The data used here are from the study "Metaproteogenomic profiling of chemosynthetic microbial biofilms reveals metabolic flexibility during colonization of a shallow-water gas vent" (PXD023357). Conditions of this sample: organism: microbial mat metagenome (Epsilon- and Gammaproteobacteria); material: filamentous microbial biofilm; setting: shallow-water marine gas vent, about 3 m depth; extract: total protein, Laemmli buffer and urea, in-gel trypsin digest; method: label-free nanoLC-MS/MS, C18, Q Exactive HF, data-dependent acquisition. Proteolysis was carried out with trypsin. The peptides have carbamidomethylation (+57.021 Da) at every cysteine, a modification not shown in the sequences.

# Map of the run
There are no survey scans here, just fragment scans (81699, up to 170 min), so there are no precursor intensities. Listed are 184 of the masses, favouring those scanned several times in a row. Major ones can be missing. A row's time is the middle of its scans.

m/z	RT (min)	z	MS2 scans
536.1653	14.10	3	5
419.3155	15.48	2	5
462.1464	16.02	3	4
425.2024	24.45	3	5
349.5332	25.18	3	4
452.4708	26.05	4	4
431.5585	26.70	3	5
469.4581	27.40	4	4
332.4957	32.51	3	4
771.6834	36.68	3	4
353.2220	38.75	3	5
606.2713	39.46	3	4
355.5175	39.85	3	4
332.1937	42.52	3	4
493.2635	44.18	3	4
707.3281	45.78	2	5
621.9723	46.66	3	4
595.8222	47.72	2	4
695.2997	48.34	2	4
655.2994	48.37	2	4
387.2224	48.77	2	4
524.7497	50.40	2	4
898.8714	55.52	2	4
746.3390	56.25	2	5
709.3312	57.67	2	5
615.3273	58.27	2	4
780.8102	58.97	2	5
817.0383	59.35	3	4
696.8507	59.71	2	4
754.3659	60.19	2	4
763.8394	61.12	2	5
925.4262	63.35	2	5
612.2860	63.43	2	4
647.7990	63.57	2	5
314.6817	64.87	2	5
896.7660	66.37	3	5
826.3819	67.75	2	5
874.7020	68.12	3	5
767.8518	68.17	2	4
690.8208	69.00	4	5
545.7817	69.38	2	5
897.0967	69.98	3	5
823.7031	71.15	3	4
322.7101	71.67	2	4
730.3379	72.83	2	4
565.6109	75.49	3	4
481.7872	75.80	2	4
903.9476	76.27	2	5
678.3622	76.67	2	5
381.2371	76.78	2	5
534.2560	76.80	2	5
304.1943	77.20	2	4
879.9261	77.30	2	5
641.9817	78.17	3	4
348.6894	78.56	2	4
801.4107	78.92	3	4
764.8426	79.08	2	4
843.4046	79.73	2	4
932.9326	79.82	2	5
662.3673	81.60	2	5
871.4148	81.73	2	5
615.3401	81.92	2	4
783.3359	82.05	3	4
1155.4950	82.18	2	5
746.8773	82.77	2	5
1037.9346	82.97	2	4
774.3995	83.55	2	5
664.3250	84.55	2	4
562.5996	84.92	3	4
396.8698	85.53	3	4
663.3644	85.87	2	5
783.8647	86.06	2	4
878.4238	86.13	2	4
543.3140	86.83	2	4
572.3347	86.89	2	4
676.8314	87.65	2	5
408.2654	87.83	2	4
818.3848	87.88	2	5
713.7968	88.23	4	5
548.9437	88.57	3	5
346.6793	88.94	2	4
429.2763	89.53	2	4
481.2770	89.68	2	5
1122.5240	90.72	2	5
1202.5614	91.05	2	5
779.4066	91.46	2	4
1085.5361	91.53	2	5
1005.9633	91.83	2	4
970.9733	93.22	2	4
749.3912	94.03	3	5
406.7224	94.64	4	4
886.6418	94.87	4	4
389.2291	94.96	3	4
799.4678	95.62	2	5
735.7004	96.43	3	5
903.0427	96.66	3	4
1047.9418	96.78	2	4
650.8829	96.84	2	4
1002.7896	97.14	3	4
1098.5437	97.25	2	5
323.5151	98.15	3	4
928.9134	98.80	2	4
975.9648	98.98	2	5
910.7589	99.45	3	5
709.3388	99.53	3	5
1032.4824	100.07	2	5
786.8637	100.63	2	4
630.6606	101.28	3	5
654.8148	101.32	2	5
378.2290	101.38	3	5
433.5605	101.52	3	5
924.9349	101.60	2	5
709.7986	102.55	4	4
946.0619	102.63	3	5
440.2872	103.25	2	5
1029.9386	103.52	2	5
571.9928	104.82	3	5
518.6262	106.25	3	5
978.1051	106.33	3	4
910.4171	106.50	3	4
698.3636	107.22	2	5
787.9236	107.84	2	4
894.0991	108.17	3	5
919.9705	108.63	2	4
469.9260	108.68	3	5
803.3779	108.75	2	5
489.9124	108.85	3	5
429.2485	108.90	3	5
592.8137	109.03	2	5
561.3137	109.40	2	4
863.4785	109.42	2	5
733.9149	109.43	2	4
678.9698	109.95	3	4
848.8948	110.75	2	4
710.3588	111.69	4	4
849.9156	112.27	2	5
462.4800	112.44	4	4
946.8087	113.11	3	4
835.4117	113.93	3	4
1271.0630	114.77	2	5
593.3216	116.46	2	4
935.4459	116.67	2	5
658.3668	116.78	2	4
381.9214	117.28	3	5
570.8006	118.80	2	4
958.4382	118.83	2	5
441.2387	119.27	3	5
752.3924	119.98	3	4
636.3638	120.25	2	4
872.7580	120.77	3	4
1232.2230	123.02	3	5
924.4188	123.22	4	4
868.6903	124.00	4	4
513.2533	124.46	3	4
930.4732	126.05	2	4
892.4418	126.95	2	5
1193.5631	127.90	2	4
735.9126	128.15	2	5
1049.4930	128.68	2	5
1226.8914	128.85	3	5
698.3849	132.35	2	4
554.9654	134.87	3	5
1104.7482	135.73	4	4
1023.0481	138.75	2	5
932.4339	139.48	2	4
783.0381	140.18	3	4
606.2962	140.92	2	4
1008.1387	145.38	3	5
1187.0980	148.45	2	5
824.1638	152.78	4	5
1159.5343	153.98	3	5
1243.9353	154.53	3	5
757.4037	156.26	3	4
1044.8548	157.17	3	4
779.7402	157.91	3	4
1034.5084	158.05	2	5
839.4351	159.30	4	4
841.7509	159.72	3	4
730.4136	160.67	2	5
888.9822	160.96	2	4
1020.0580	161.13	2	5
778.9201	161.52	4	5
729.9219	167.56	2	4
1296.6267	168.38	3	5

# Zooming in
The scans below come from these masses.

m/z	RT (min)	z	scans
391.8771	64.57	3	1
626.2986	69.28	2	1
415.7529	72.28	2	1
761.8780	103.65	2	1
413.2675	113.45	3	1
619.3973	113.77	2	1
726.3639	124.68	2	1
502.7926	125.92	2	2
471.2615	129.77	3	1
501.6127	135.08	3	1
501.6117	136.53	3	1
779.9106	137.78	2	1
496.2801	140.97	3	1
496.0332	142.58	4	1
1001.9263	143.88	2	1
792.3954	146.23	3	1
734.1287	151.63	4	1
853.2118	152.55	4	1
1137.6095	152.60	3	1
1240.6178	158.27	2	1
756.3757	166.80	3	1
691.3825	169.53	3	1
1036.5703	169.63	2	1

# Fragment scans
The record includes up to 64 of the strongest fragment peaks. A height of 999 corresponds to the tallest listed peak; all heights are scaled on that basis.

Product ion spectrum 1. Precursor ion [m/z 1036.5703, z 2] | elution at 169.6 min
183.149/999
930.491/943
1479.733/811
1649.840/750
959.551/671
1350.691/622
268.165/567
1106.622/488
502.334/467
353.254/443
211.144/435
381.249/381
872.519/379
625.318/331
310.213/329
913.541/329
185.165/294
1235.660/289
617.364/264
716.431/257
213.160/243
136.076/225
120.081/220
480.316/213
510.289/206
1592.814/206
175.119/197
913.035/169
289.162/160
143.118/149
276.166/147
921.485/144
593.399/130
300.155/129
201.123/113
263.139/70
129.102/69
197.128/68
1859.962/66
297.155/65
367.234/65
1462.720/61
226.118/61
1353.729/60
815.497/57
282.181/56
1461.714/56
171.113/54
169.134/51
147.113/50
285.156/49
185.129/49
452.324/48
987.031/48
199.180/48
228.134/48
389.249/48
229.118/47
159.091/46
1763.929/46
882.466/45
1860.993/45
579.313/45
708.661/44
First choice: VLPIGIEDDFTGVVDLLTR
Reliability: 99%
Labelled peaks:
183.149 → LP-CO internal
930.491 → y17(2+)
1479.733 → y13
1649.840 → y15
1350.691 → y12
268.165 → PIG internal
502.334 → y4
211.144 → LP internal
381.249 → LPIG internal
872.519 → y8
625.318 → PIGIED internal
310.213 → b3
185.165 → a2
1235.660 → y11
617.364 → y5
716.431 → y6
213.160 → b2
120.081 → imm(F)
480.316 → b5
510.289 → PIGIE internal
1592.814 → y14
175.119 → y1
143.118 → IG-CO internal
276.166 → y2
921.485 → y17-H2O(2+)
593.399 → b6
300.155 → GIE internal
201.123 → DL-CO internal
1859.962 → y17
1462.720 → y13-H2O 13C
815.497 → y7
1461.714 → y13-H2O
171.113 → IG internal
452.324 → a5
987.031 → y18(2+)
389.249 → y3
229.118 → DL internal

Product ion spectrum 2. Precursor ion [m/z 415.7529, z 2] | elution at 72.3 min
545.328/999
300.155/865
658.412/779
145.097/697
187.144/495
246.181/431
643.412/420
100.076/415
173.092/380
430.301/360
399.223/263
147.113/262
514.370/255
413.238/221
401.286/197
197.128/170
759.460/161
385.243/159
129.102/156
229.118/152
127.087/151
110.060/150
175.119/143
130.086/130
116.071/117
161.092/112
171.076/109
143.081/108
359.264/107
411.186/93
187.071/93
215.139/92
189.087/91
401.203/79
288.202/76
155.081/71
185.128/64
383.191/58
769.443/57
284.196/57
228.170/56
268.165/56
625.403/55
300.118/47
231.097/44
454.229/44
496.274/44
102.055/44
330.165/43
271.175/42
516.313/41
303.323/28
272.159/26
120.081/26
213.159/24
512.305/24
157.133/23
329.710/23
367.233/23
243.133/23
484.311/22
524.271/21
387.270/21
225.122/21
First choice: ATIDALVK
Reliability: 98%
Labelled peaks:
545.328 → y5
300.155 → IDA internal
658.412 → y6
145.097 → a2
187.144 → TI-CO internal
246.181 → y2
173.092 → b2
430.301 → y4
399.223 → DALV internal
147.113 → y1
413.238 → IDAL internal
197.128 → TI-H2O internal
759.460 → y7
129.102 → y1-H2O
229.118 → ID internal
130.086 → y1-NH3
359.264 → y3
187.071 → DA internal
215.139 → TI internal
401.203 → b4
155.081 → b2-H2O
185.128 → AL internal
383.191 → b4-H2O
284.196 → ALV internal
228.170 → y2-H2O
268.165 → b3-H2O
454.229 → b5-H2O
330.165 → TID internal
213.159 → LV internal
157.133 → AL-CO internal
329.710 → y6(2+)

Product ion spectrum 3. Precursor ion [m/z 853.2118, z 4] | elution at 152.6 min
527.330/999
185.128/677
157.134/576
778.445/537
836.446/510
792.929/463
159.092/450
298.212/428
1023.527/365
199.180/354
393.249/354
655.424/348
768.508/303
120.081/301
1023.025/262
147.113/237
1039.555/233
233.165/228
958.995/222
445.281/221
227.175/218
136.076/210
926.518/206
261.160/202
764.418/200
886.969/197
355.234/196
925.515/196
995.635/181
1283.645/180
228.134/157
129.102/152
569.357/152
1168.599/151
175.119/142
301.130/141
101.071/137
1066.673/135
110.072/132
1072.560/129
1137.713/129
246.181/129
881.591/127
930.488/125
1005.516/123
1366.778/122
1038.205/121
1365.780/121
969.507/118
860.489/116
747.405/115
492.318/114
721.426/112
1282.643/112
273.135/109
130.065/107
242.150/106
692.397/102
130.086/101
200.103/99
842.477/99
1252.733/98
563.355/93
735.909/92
First choice: SIIFIDEIHTLVGAGATSGGSMDAANLLKPALAR
Reliability: 90%
Labelled peaks:
527.330 → y5
836.446 → y17(2+)
792.929 → y16(2+)
655.424 → y6
768.508 → y7
120.081 → imm(F)
764.418 → y15(2+)
886.969 → y18(2+)
995.635 → y9
228.134 → VGA internal
569.357 → y11(2+)
175.119 → y1
1066.673 → y10
110.072 → imm(H)
1137.713 → y11
881.591 → y8
692.397 → y13(2+)
200.103 → AGA internal
1252.733 → y12
735.909 → y14(2+)

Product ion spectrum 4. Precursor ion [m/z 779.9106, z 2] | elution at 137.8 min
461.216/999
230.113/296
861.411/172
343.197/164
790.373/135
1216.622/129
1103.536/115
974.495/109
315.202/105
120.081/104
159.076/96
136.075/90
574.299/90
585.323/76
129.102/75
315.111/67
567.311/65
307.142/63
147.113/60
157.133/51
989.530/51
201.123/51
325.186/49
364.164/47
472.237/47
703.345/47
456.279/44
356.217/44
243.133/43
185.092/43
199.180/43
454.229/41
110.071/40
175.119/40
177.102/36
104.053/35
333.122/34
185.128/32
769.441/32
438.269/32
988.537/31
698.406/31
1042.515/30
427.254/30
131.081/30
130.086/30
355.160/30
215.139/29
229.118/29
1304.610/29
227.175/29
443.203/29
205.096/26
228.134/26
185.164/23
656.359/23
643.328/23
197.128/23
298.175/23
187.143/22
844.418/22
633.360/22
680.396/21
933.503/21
First choice: no peptide assigned

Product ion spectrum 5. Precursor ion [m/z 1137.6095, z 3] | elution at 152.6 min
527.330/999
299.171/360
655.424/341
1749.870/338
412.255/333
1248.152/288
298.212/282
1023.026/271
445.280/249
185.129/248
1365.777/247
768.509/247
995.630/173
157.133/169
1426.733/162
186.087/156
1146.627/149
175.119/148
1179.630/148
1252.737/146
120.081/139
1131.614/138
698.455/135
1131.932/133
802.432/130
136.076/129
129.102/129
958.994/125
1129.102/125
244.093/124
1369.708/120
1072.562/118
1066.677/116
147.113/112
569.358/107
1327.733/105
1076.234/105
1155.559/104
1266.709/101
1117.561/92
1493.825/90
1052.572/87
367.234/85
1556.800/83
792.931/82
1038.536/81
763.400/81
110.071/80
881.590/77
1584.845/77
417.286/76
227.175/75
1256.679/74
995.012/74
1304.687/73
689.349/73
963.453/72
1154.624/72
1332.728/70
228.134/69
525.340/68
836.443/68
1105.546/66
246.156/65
First choice: SIIFIDEIHTLVGAGATSGGSMDAANLLKPALAR at M+1
Reliability: 90%
Labelled peaks:
527.330 → y5
299.171 → ANL internal
655.424 → y6
412.255 → ANLL internal
1365.777 → y13-H2O
768.509 → y7
995.630 → y9
186.087 → GAG internal
175.119 → y1
1252.737 → y12
120.081 → imm(F)
1066.677 → y10
569.358 → y11(2+)
792.931 → y16(2+)
110.071 → imm(H)
881.590 → y8
1584.845 → y16
228.134 → VGA internal
836.443 → y17(2+)
246.156 → y2

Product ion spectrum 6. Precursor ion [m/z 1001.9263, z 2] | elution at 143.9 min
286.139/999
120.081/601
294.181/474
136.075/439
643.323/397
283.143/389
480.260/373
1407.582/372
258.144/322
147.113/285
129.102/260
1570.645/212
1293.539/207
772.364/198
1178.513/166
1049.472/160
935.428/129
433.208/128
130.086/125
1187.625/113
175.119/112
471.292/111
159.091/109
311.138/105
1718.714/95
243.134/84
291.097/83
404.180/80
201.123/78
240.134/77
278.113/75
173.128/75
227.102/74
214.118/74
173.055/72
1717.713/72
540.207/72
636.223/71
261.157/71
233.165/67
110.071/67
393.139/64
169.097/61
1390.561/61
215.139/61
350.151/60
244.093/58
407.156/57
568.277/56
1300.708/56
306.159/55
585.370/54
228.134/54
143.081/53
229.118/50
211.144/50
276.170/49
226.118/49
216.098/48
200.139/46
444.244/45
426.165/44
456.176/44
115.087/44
First choice: unknown

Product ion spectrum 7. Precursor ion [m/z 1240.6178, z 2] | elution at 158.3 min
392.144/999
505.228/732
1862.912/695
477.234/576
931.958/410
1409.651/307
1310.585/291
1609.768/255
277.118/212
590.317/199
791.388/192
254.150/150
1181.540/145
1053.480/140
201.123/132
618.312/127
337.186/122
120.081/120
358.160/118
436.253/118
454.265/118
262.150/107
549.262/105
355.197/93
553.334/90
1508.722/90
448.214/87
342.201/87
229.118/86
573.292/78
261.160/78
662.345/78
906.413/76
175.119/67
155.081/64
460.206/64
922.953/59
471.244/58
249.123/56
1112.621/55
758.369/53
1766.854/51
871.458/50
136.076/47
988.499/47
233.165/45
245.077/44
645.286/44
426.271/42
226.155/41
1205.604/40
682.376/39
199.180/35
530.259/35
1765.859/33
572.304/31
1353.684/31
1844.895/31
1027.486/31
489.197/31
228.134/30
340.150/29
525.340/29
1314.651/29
First choice: FEDIIPGVTVVEQFDELTGESR
Reliability: 99%
Labelled peaks:
392.144 → b3
505.228 → b4
1862.912 → y17
477.234 → a4
931.958 → y17(2+)
1409.651 → y12
1310.585 → y11
1609.768 → y14
277.118 → b2
590.317 → a5
791.388 → y7
254.150 → PGV internal
1181.540 → y10
1053.480 → y9
201.123 → VT internal
618.312 → b5
120.081 → imm(F)
358.160 → EDI internal
454.265 → PGVTV internal
262.150 → y2
549.262 → y5
355.197 → PGVT internal
553.334 → PGVTVV internal
1508.722 → y13
448.214 → y4
342.201 → DII internal
229.118 → DI internal
662.345 → y6
906.413 → y8
175.119 → y1
155.081 → PG internal
922.953 → y17-H2O(2+)
471.244 → EDII internal
249.123 → a2
1766.854 → y16 13C
871.458 → b8
988.499 → y18(2+)
245.077 → ED internal
1765.859 → y16
1844.895 → y17-H2O
340.150 → EDI-H2O internal

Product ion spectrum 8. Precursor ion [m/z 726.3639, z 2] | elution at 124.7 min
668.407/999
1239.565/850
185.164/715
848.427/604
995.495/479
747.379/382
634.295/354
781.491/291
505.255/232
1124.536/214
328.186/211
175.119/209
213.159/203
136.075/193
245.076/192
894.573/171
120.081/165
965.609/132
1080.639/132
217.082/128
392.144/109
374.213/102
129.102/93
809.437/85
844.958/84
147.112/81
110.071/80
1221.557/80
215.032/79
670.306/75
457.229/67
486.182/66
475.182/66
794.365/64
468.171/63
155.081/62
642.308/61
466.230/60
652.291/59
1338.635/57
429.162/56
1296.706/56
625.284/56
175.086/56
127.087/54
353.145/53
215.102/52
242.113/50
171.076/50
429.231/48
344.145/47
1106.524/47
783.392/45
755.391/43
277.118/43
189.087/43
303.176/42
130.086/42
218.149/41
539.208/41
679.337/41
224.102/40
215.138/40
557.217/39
First choice: unassigned

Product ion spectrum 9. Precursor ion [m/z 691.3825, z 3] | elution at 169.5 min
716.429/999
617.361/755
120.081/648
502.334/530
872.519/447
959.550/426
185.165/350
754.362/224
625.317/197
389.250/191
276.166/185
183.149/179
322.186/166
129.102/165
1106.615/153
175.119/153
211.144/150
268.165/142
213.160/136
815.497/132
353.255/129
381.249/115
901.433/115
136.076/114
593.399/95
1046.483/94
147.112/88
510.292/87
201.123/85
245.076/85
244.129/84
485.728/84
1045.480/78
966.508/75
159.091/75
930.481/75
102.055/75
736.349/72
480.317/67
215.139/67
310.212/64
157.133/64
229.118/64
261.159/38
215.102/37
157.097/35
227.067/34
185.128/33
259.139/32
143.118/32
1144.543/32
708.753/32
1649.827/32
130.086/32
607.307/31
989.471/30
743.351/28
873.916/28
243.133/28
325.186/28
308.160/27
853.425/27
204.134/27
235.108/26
The same neutral mass as scan 1, in a different charge state and at about the same time. Recurring here: that scan's y3, y4, y5, y6, y7, y8, y15 and y17(2+).
First choice: VLPIGIEDDFTGVVDLLTR
Reliability: 99%
Labelled peaks:
716.429 → y6
617.361 → y5
120.081 → imm(F)
502.334 → y4
872.519 → y8
185.165 → a2
625.317 → PIGIED internal
389.250 → y3
276.166 → y2
183.149 → LP-CO internal
129.102 → GV-CO internal
175.119 → y1
211.144 → LP internal
268.165 → PIG internal
213.160 → b2
815.497 → y7
381.249 → LPIG internal
593.399 → b6
510.292 → PIGIE internal
201.123 → DL-CO internal
245.076 → ED internal
930.481 → y17(2+)
102.055 → imm(E)
480.317 → b5
215.139 → LT internal
310.212 → b3
229.118 → DL internal
215.102 → VD internal
157.097 → GV internal
227.067 → ED-H2O internal
259.139 → y2-NH3
1649.827 → y15
243.133 → IE internal

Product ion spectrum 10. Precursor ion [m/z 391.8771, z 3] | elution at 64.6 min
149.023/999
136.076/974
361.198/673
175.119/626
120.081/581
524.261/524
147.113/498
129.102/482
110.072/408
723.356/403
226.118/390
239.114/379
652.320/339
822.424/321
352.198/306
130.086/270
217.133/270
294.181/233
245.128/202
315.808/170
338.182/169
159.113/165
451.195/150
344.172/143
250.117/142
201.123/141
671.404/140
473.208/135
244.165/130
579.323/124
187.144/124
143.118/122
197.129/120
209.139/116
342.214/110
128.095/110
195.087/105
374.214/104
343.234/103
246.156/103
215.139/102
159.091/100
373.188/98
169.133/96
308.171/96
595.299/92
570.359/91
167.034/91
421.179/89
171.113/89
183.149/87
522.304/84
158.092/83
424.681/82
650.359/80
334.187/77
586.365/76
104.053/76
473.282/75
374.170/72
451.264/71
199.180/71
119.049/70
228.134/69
First choice: LTHVAGAYWR
Reliability: 99%
Labelled peaks:
136.076 → imm(Y)
361.198 → y2
175.119 → y1
524.261 → y3
110.072 → imm(H)
723.356 → y6
239.114 → TH internal
652.320 → y5
822.424 → y7
352.198 → b3
217.133 → b4-H2O(2+)
338.182 → THV internal
344.172 → y2-NH3
579.323 → b6
187.144 → a2
143.118 → VA-CO internal
197.129 → b2-H2O
215.139 → b2
159.091 → imm(W)
308.171 → HVA internal
595.299 → y4
171.113 → VA internal
522.304 → b5
158.092 → y1-NH3
650.359 → b7
334.187 → b3-H2O
451.264 → b4
228.134 → VAG internal

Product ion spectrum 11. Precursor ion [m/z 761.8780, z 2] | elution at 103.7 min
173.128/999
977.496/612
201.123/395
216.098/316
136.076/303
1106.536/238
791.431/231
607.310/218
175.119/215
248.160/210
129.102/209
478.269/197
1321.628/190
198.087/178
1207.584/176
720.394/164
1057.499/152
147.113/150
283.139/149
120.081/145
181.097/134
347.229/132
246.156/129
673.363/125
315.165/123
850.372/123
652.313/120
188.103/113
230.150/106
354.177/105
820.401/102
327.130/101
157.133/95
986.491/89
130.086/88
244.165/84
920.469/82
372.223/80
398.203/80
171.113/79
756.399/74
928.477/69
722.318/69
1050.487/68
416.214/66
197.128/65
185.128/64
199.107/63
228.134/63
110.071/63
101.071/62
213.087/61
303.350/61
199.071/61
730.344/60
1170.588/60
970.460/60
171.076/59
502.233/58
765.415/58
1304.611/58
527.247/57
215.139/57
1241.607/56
First choice: SINTEGEAIEMVTK at M+1
Reliability: 99%
Labelled peaks:
173.128 → a2
977.496 → y9
201.123 → b2
216.098 → NT internal
1106.536 → y10
791.431 → y7
607.310 → y5
248.160 → y2
129.102 → y1-H2O
478.269 → y4
1321.628 → y12
198.087 → NT-H2O internal
1207.584 → y11
720.394 → y6
147.113 → y1
347.229 → y3
315.165 → b3
652.313 → y12-H2O(2+)
188.103 → NT-CO internal
230.150 → y2-H2O
157.133 → AI-CO internal
130.086 → y1-NH3
920.469 → y8
398.203 → b4-H2O
416.214 → b4
185.128 → AI internal
228.134 → IN internal
1304.611 → y12-NH3
527.247 → b5-H2O

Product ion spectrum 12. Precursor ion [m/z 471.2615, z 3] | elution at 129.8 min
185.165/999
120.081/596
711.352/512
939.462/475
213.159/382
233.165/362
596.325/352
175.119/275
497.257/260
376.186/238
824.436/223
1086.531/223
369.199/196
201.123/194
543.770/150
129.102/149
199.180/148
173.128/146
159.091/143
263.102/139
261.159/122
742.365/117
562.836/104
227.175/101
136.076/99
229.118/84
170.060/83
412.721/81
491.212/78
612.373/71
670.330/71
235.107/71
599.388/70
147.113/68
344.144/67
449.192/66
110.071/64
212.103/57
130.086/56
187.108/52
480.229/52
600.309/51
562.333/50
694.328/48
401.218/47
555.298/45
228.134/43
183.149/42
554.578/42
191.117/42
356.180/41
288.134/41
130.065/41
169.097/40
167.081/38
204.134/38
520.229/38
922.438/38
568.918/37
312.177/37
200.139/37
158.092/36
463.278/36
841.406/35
First choice: LVIFDIDVQGHR
Reliability: 99%
Labelled peaks:
185.165 → a2
120.081 → imm(F)
711.352 → y6
939.462 → y8
213.159 → b2
233.165 → IF-CO internal
596.325 → y5
175.119 → y1
497.257 → y4
376.186 → IFD internal
824.436 → y7
1086.531 → y9
369.199 → y3
201.123 → DI-CO internal
543.770 → y9(2+)
263.102 → FD internal
261.159 → IF internal
229.118 → DI internal
412.721 → y7(2+)
491.212 → FDID internal
235.107 → FD-CO internal
344.144 → DID internal
110.071 → imm(H)
480.229 → y4-NH3
600.309 → y10(2+)
694.328 → y6-NH3
228.134 → VQ internal
356.180 → y6(2+)
922.438 → y8-NH3
312.177 → y2
200.139 → VQ-CO internal
158.092 → y1-NH3

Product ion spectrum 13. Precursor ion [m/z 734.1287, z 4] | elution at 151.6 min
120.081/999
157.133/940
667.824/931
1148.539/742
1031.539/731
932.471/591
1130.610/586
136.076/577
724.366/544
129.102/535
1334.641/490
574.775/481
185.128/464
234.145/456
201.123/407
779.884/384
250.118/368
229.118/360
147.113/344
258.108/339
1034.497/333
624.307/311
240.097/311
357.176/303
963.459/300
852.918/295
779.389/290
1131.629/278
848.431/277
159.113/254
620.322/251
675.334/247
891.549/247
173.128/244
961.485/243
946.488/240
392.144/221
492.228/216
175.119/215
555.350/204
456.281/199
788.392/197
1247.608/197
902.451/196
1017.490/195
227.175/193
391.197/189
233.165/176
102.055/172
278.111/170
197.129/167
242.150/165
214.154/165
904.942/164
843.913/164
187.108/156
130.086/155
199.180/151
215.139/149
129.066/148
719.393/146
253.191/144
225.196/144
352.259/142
First choice: ALFDEVKEVVVEQLSVNADEVKEESK
Reliability: 99%
Labelled peaks:
120.081 → imm(F)
157.133 → a2
667.824 → y12(2+)
1148.539 → y10
1031.539 → b9
932.471 → b8
1130.610 → b10
724.366 → y13(2+)
129.102 → y1-H2O
1334.641 → y12
574.775 → y10(2+)
185.128 → b2
234.145 → y2
201.123 → LS internal
779.884 → y14-NH3(2+)
229.118 → EV internal
147.113 → y1
258.108 → EQ internal
1034.497 → y9
624.307 → y11(2+)
240.097 → EQ-H2O internal
357.176 → VEQ internal
963.459 → y8
852.918 → y15(2+)
779.389 → y14-H2O(2+)
848.431 → y7
159.113 → SV-CO internal
620.322 → y5
675.334 → b6
173.128 → LS-CO internal
392.144 → FDE internal
492.228 → y4
456.281 → VKEV internal
788.392 → y14(2+)
1247.608 → y11
902.451 → y16(2+)
102.055 → imm(E)
242.150 → QL internal
214.154 → QL-CO internal
843.913 → y15-H2O(2+)
187.108 → SV internal
130.086 → y1-NH3
719.393 → y6

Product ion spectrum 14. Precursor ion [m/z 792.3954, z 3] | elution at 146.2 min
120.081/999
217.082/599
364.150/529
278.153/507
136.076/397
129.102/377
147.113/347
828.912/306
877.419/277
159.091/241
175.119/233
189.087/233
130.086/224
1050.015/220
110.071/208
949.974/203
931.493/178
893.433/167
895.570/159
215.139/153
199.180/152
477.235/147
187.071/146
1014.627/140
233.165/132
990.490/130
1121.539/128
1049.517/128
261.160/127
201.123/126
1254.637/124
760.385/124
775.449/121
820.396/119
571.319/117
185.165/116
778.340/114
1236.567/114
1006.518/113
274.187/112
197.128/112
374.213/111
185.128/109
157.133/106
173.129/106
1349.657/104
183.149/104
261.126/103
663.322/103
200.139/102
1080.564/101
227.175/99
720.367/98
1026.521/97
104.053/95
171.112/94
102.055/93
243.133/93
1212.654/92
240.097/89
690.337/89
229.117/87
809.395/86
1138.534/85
First choice: SEFLLEHGLIDMIVDRNDMK
Reliability: 99%
Labelled peaks:
120.081 → imm(F)
217.082 → b2
364.150 → b3
278.153 → y2
129.102 → y1-H2O
147.113 → y1
828.912 → y14(2+)
877.419 → y7
189.087 → a2
130.086 → y1-NH3
1050.015 → b18(2+) 13C
110.071 → imm(H)
949.974 → y16(2+)
893.433 → y15(2+)
215.139 → LE-CO internal
199.180 → LL-CO internal
477.235 → b4
233.165 → FL-CO internal
1121.539 → y9
1049.517 → b18(2+)
261.160 → FL internal
201.123 → ID-CO internal
1254.637 → b11
760.385 → y13(2+)
820.396 → y14-NH3(2+)
1236.567 → y10
1006.518 → y17(2+)
1349.657 → y11
261.126 → y2-NH3
663.322 → y5
227.175 → LL internal
720.367 → y18(3+)
1026.521 → b9
104.053 → imm(M)
171.112 → GL internal
102.055 → imm(E)
243.133 → LE internal
229.117 → ID internal

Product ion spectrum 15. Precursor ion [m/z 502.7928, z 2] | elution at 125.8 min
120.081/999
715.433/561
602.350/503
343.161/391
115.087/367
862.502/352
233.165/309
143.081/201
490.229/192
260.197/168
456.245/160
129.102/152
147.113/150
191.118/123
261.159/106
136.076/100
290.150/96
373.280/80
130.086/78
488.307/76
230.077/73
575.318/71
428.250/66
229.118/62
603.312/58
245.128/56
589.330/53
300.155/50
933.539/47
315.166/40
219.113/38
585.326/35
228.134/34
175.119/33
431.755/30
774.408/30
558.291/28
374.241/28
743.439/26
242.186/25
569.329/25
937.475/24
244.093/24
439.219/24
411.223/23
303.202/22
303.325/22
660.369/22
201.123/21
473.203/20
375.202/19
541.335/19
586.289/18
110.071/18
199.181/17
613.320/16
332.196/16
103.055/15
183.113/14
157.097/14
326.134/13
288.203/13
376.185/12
First choice: AAFLNDIIK
Reliability: 99%
Labelled peaks:
120.081 → imm(F)
715.433 → y6
602.350 → y5
343.161 → LND internal
115.087 → a2
862.502 → y7
233.165 → FL-CO internal
143.081 → b2
490.229 → FLND internal
260.197 → y2
456.245 → LNDI internal
129.102 → y1-H2O
147.113 → y1
191.118 → AF-CO internal
261.159 → FL internal
290.150 → b3
373.280 → y3
130.086 → y1-NH3
488.307 → y4
230.077 → ND internal
229.118 → DI internal
933.539 → y8
219.113 → AF internal
585.326 → y5-NH3
228.134 → LN internal
431.755 → y7(2+)
242.186 → y2-H2O
201.123 → DI-CO internal
375.202 → FLN internal
332.196 → AFL internal

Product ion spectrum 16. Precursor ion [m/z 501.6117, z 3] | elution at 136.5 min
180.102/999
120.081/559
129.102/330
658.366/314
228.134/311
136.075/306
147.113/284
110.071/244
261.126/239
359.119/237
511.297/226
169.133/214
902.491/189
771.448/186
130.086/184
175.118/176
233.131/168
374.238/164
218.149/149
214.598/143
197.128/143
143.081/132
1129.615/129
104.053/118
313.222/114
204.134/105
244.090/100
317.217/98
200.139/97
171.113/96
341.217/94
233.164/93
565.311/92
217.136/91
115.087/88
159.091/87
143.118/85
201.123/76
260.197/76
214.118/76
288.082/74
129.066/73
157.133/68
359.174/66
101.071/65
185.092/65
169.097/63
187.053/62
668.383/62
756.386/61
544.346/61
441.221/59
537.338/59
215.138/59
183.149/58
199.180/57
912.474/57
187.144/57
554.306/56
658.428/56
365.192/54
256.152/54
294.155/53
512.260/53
First choice: LM[+15.9949]IGGLMLFHGVAK
Reliability: 99%
Labelled peaks:
120.081 → imm(F)
129.102 → y1-H2O
658.366 → y6
228.134 → IGG internal
147.113 → y1
110.071 → imm(H)
261.126 → b2
511.297 → y5
902.491 → y8
771.448 → y7
130.086 → y1-NH3
233.131 → a2
374.238 → y4
218.149 → y2
197.128 → b2-CH4SO
1129.615 → y11
104.053 → imm(M)
317.217 → y3
200.139 → y2-H2O
341.217 → IGGL internal
565.311 → y11(2+)
201.123 → y2-NH3
359.174 → GGLM internal
668.383 → b7-CH4SO
441.221 → FHGV internal
537.338 → b6-CH4SO
365.192 → HGVA internal
256.152 → y5(2+)
294.155 → HGV internal

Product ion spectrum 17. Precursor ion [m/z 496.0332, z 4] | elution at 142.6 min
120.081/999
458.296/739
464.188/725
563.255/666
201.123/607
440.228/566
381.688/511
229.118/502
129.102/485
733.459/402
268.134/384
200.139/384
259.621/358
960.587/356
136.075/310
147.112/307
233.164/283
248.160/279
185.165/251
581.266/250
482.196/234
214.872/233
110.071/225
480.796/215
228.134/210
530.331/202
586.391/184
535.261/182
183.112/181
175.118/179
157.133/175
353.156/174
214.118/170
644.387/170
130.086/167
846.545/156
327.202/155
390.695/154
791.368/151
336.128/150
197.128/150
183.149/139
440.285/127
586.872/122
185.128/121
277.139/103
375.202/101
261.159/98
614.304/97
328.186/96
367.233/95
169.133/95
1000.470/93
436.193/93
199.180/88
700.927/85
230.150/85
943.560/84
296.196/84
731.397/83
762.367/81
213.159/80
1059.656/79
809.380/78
First choice: no peptide assigned

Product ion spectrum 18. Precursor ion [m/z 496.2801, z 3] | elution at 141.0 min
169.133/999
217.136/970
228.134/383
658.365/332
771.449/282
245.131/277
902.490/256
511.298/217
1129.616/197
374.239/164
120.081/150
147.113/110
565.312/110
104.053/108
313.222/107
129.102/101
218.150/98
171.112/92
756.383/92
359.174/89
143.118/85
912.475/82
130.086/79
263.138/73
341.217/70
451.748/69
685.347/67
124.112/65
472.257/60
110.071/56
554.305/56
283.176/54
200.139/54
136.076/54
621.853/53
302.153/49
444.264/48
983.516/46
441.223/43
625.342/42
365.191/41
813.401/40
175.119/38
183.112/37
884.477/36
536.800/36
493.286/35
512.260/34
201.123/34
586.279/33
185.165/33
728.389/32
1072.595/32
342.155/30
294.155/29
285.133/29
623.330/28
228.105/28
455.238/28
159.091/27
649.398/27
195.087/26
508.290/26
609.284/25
Against scan 16, this peptide measures about 15.99 Da lighter. The peaks in common include that scan's y2, y4, y5, y6, y7, y8, y11 and y11(2+). Shifted by that mass: scan 16's b2 to 245.131.
First choice: LMIGGLMLFHGVAK
Reliability: 99%
Labelled peaks:
217.136 → a2
228.134 → IGG internal
658.365 → y6
771.449 → y7
245.131 → b2
902.490 → y8
511.298 → y5
1129.616 → y11
374.239 → y4
120.081 → imm(F)
147.113 → y1
565.312 → y11(2+)
104.053 → imm(M)
129.102 → y1-H2O
218.150 → y2
171.112 → IG internal
359.174 → MIGG internal
143.118 → IG-CO internal
130.086 → y1-NH3
341.217 → IGGL internal
451.748 → y8(2+)
472.257 → b5
110.071 → imm(H)
200.139 → y2-H2O
621.853 → y12(2+)
302.153 → MIG internal
444.264 → a5
441.223 → FHGV internal
365.191 → HGVA internal
536.800 → y10(2+)
201.123 → y2-NH3
1072.595 → y10
342.155 → FHG internal
294.155 → HGV internal
285.133 → FH internal
455.238 → LFHG internal
195.087 → HG internal
508.290 → y9(2+)

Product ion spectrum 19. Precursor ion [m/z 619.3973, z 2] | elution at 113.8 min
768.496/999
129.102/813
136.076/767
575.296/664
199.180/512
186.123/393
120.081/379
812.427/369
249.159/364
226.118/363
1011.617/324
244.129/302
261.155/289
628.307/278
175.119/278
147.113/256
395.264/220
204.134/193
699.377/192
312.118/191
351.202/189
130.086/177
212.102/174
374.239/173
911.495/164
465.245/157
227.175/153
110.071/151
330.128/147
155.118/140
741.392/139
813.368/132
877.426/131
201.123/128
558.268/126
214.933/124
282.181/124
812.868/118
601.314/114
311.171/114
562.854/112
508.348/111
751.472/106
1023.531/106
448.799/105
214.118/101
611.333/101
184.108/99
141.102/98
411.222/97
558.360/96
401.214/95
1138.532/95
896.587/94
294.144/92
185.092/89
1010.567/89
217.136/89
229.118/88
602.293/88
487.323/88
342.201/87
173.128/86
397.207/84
First choice: ILDKPLALIGGK
Reliability: 99%
Labelled peaks:
768.496 → y8
129.102 → y1-H2O
199.180 → a2
186.123 → y2-H2O
1011.617 → y10
244.129 → y3-NH3
261.155 → y3
147.113 → y1
395.264 → PLAL internal
204.134 → y2
130.086 → y1-NH3
374.239 → y4
227.175 → b2
282.181 → PLA internal
562.854 → y11(2+)
508.348 → PLALI internal
751.472 → b7
448.799 → y9(2+)
558.360 → y6
896.587 → y9
487.323 → y5
342.201 → b3

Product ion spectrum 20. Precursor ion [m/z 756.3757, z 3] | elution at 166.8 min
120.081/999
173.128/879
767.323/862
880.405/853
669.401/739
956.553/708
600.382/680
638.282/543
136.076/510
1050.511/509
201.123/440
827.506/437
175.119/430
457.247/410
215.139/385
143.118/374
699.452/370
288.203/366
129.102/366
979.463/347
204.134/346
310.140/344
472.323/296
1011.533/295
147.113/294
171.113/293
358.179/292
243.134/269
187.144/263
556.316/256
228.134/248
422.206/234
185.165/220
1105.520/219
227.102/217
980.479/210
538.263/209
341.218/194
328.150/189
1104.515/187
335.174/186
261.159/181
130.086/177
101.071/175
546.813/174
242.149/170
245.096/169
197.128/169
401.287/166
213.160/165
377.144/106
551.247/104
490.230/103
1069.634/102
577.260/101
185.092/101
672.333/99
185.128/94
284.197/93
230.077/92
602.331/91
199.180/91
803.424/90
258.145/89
First choice: SLNDFLIEN[+0.9840]GIAVLESESMGK
Reliability: 90%
Labelled peaks:
120.081 → imm(F)
173.128 → a2
767.323 → y7
880.405 → y8
638.282 → y6
1050.511 → y10
201.123 → b2
129.102 → y1-H2O
204.134 → y2
147.113 → y1
422.206 → y4
1105.520 → b10 13C
341.218 → GIAV internal
1104.515 → b10
335.174 → y3
130.086 → y1-NH3
242.149 → GIA internal
377.144 → NDF internal
551.247 → y5
490.230 → LNDF internal
577.260 → b5
672.333 → b6-H2O
284.197 → IAV internal
803.424 → b7

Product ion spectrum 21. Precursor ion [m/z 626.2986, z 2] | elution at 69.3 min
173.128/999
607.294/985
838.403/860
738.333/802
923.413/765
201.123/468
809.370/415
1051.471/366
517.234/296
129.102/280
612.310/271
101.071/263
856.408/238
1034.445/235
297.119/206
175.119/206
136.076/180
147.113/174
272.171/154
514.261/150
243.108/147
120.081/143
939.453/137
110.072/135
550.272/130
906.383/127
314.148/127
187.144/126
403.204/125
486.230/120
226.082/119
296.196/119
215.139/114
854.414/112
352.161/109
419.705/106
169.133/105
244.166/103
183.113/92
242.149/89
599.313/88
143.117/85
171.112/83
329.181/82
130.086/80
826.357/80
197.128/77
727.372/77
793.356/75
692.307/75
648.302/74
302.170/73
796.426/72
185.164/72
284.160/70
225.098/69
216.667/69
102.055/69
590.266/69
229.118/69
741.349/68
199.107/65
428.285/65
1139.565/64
First choice: SIQNAMGFNNR
Reliability: 99%
Labelled peaks:
173.128 → a2
607.294 → y5
738.333 → y6
923.413 → y8
201.123 → b2
809.370 → y7
1051.471 → y9
101.071 → imm(Q)
1034.445 → y9-NH3
175.119 → y1
514.261 → b5
243.108 → QN internal
120.081 → imm(F)
550.272 → y4
906.383 → y8-NH3
314.148 → QNA internal
403.204 → y3
183.113 → b2-H2O
242.149 → IQ internal
329.181 → b3
590.266 → y5-NH3
Likely also present: VRDDIQEVATVEQM[+15.9949]PK (3+), giving y1 147.113, y2 244.166, b4 486.230, b5 599.313, y5 648.302, b6 727.372, b7 856.408

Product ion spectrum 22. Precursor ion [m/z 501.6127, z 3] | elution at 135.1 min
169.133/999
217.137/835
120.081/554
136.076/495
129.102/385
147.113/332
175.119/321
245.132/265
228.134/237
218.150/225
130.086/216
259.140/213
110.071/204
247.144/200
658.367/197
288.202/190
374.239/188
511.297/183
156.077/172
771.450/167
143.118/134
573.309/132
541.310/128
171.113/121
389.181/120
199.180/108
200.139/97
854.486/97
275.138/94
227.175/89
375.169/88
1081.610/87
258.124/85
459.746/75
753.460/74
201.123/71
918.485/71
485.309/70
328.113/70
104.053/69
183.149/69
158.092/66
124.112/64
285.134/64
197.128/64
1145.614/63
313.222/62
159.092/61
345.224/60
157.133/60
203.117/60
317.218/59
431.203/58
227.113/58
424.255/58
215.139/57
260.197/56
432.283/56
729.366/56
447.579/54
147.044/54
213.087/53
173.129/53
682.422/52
Same precursor as scan 16. A modification may sit on another residue here, which would move the fragments between the two sites. The peaks in common include scan 16's y1, y2, y3, y4, y5, y6 and y7.
First choice: LMIGGLM[+15.9949]LFHGVAK
Reliability: 99%
Labelled peaks:
217.137 → a2
120.081 → imm(F)
129.102 → y1-H2O
147.113 → y1
245.132 → b2
228.134 → IGG internal
218.150 → y2
130.086 → y1-NH3
110.071 → imm(H)
658.367 → y6
374.239 → y4
511.297 → y5
771.450 → y7
573.309 → y11(2+)
541.310 → y11-CH4SO(2+)
200.139 → y2-H2O
854.486 → y8-CH4SO
375.169 → GGLM[+15.9949] internal
1081.610 → y11-CH4SO
459.746 → y8(2+)
201.123 → y2-NH3
918.485 → y8
104.053 → imm(M)
1145.614 → y11
317.218 → y3

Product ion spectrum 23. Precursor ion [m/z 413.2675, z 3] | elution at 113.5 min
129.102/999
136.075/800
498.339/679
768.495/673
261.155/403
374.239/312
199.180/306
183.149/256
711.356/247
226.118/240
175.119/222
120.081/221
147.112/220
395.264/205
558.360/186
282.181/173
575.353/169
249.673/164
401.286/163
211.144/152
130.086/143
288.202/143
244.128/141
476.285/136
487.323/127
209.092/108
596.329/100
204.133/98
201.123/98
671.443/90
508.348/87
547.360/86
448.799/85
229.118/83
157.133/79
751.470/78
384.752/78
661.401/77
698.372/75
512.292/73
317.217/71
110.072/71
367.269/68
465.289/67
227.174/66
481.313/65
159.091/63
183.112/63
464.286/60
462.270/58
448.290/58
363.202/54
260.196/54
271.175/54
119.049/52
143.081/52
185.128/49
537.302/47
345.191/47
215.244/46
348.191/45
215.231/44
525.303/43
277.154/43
The same neutral mass as scan 19, in a different charge state and at about the same time. Recurring here: that scan's y1, y2, y3, y4, y5, y6, y8 and y9(2+).
First choice: ILDKPLALIGGK
Reliability: 99%
Labelled peaks:
129.102 → y1-H2O
768.495 → y8
261.155 → y3
374.239 → y4
199.180 → a2
147.112 → y1
395.264 → PLAL internal
558.360 → y6
282.181 → PLA internal
130.086 → y1-NH3
244.128 → y3-NH3
487.323 → y5
204.133 → y2
671.443 → y7
508.348 → PLALI internal
448.799 → y9(2+)
751.470 → b7
384.752 → y8(2+)
227.174 → b2

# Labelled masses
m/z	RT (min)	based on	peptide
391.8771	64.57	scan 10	LTHVAGAYWR
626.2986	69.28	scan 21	SIQNAMGFNNR
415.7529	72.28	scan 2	ATIDALVK
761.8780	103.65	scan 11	SINTEGEAIEMVTK at M+1
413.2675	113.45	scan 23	ILDKPLALIGGK
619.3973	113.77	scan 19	ILDKPLALIGGK
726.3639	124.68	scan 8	no label
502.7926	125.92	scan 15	AAFLNDIIK
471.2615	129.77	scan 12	LVIFDIDVQGHR
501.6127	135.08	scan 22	LMIGGLM[+15.9949]LFHGVAK
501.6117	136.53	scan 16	LM[+15.9949]IGGLMLFHGVAK
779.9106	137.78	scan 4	no label
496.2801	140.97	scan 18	LMIGGLMLFHGVAK
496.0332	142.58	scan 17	no label
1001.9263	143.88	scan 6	no label
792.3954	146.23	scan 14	SEFLLEHGLIDMIVDRNDMK
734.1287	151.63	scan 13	ALFDEVKEVVVEQLSVNADEVKEESK
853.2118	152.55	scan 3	SIIFIDEIHTLVGAGATSGGSMDAANLLKPALAR
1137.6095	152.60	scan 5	SIIFIDEIHTLVGAGATSGGSMDAANLLKPALAR at M+1
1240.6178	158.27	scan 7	FEDIIPGVTVVEQFDELTGESR
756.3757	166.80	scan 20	SLNDFLIEN[+0.9840]GIAVLESESMGK
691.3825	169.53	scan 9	VLPIGIEDDFTGVVDLLTR
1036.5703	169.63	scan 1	VLPIGIEDDFTGVVDLLTR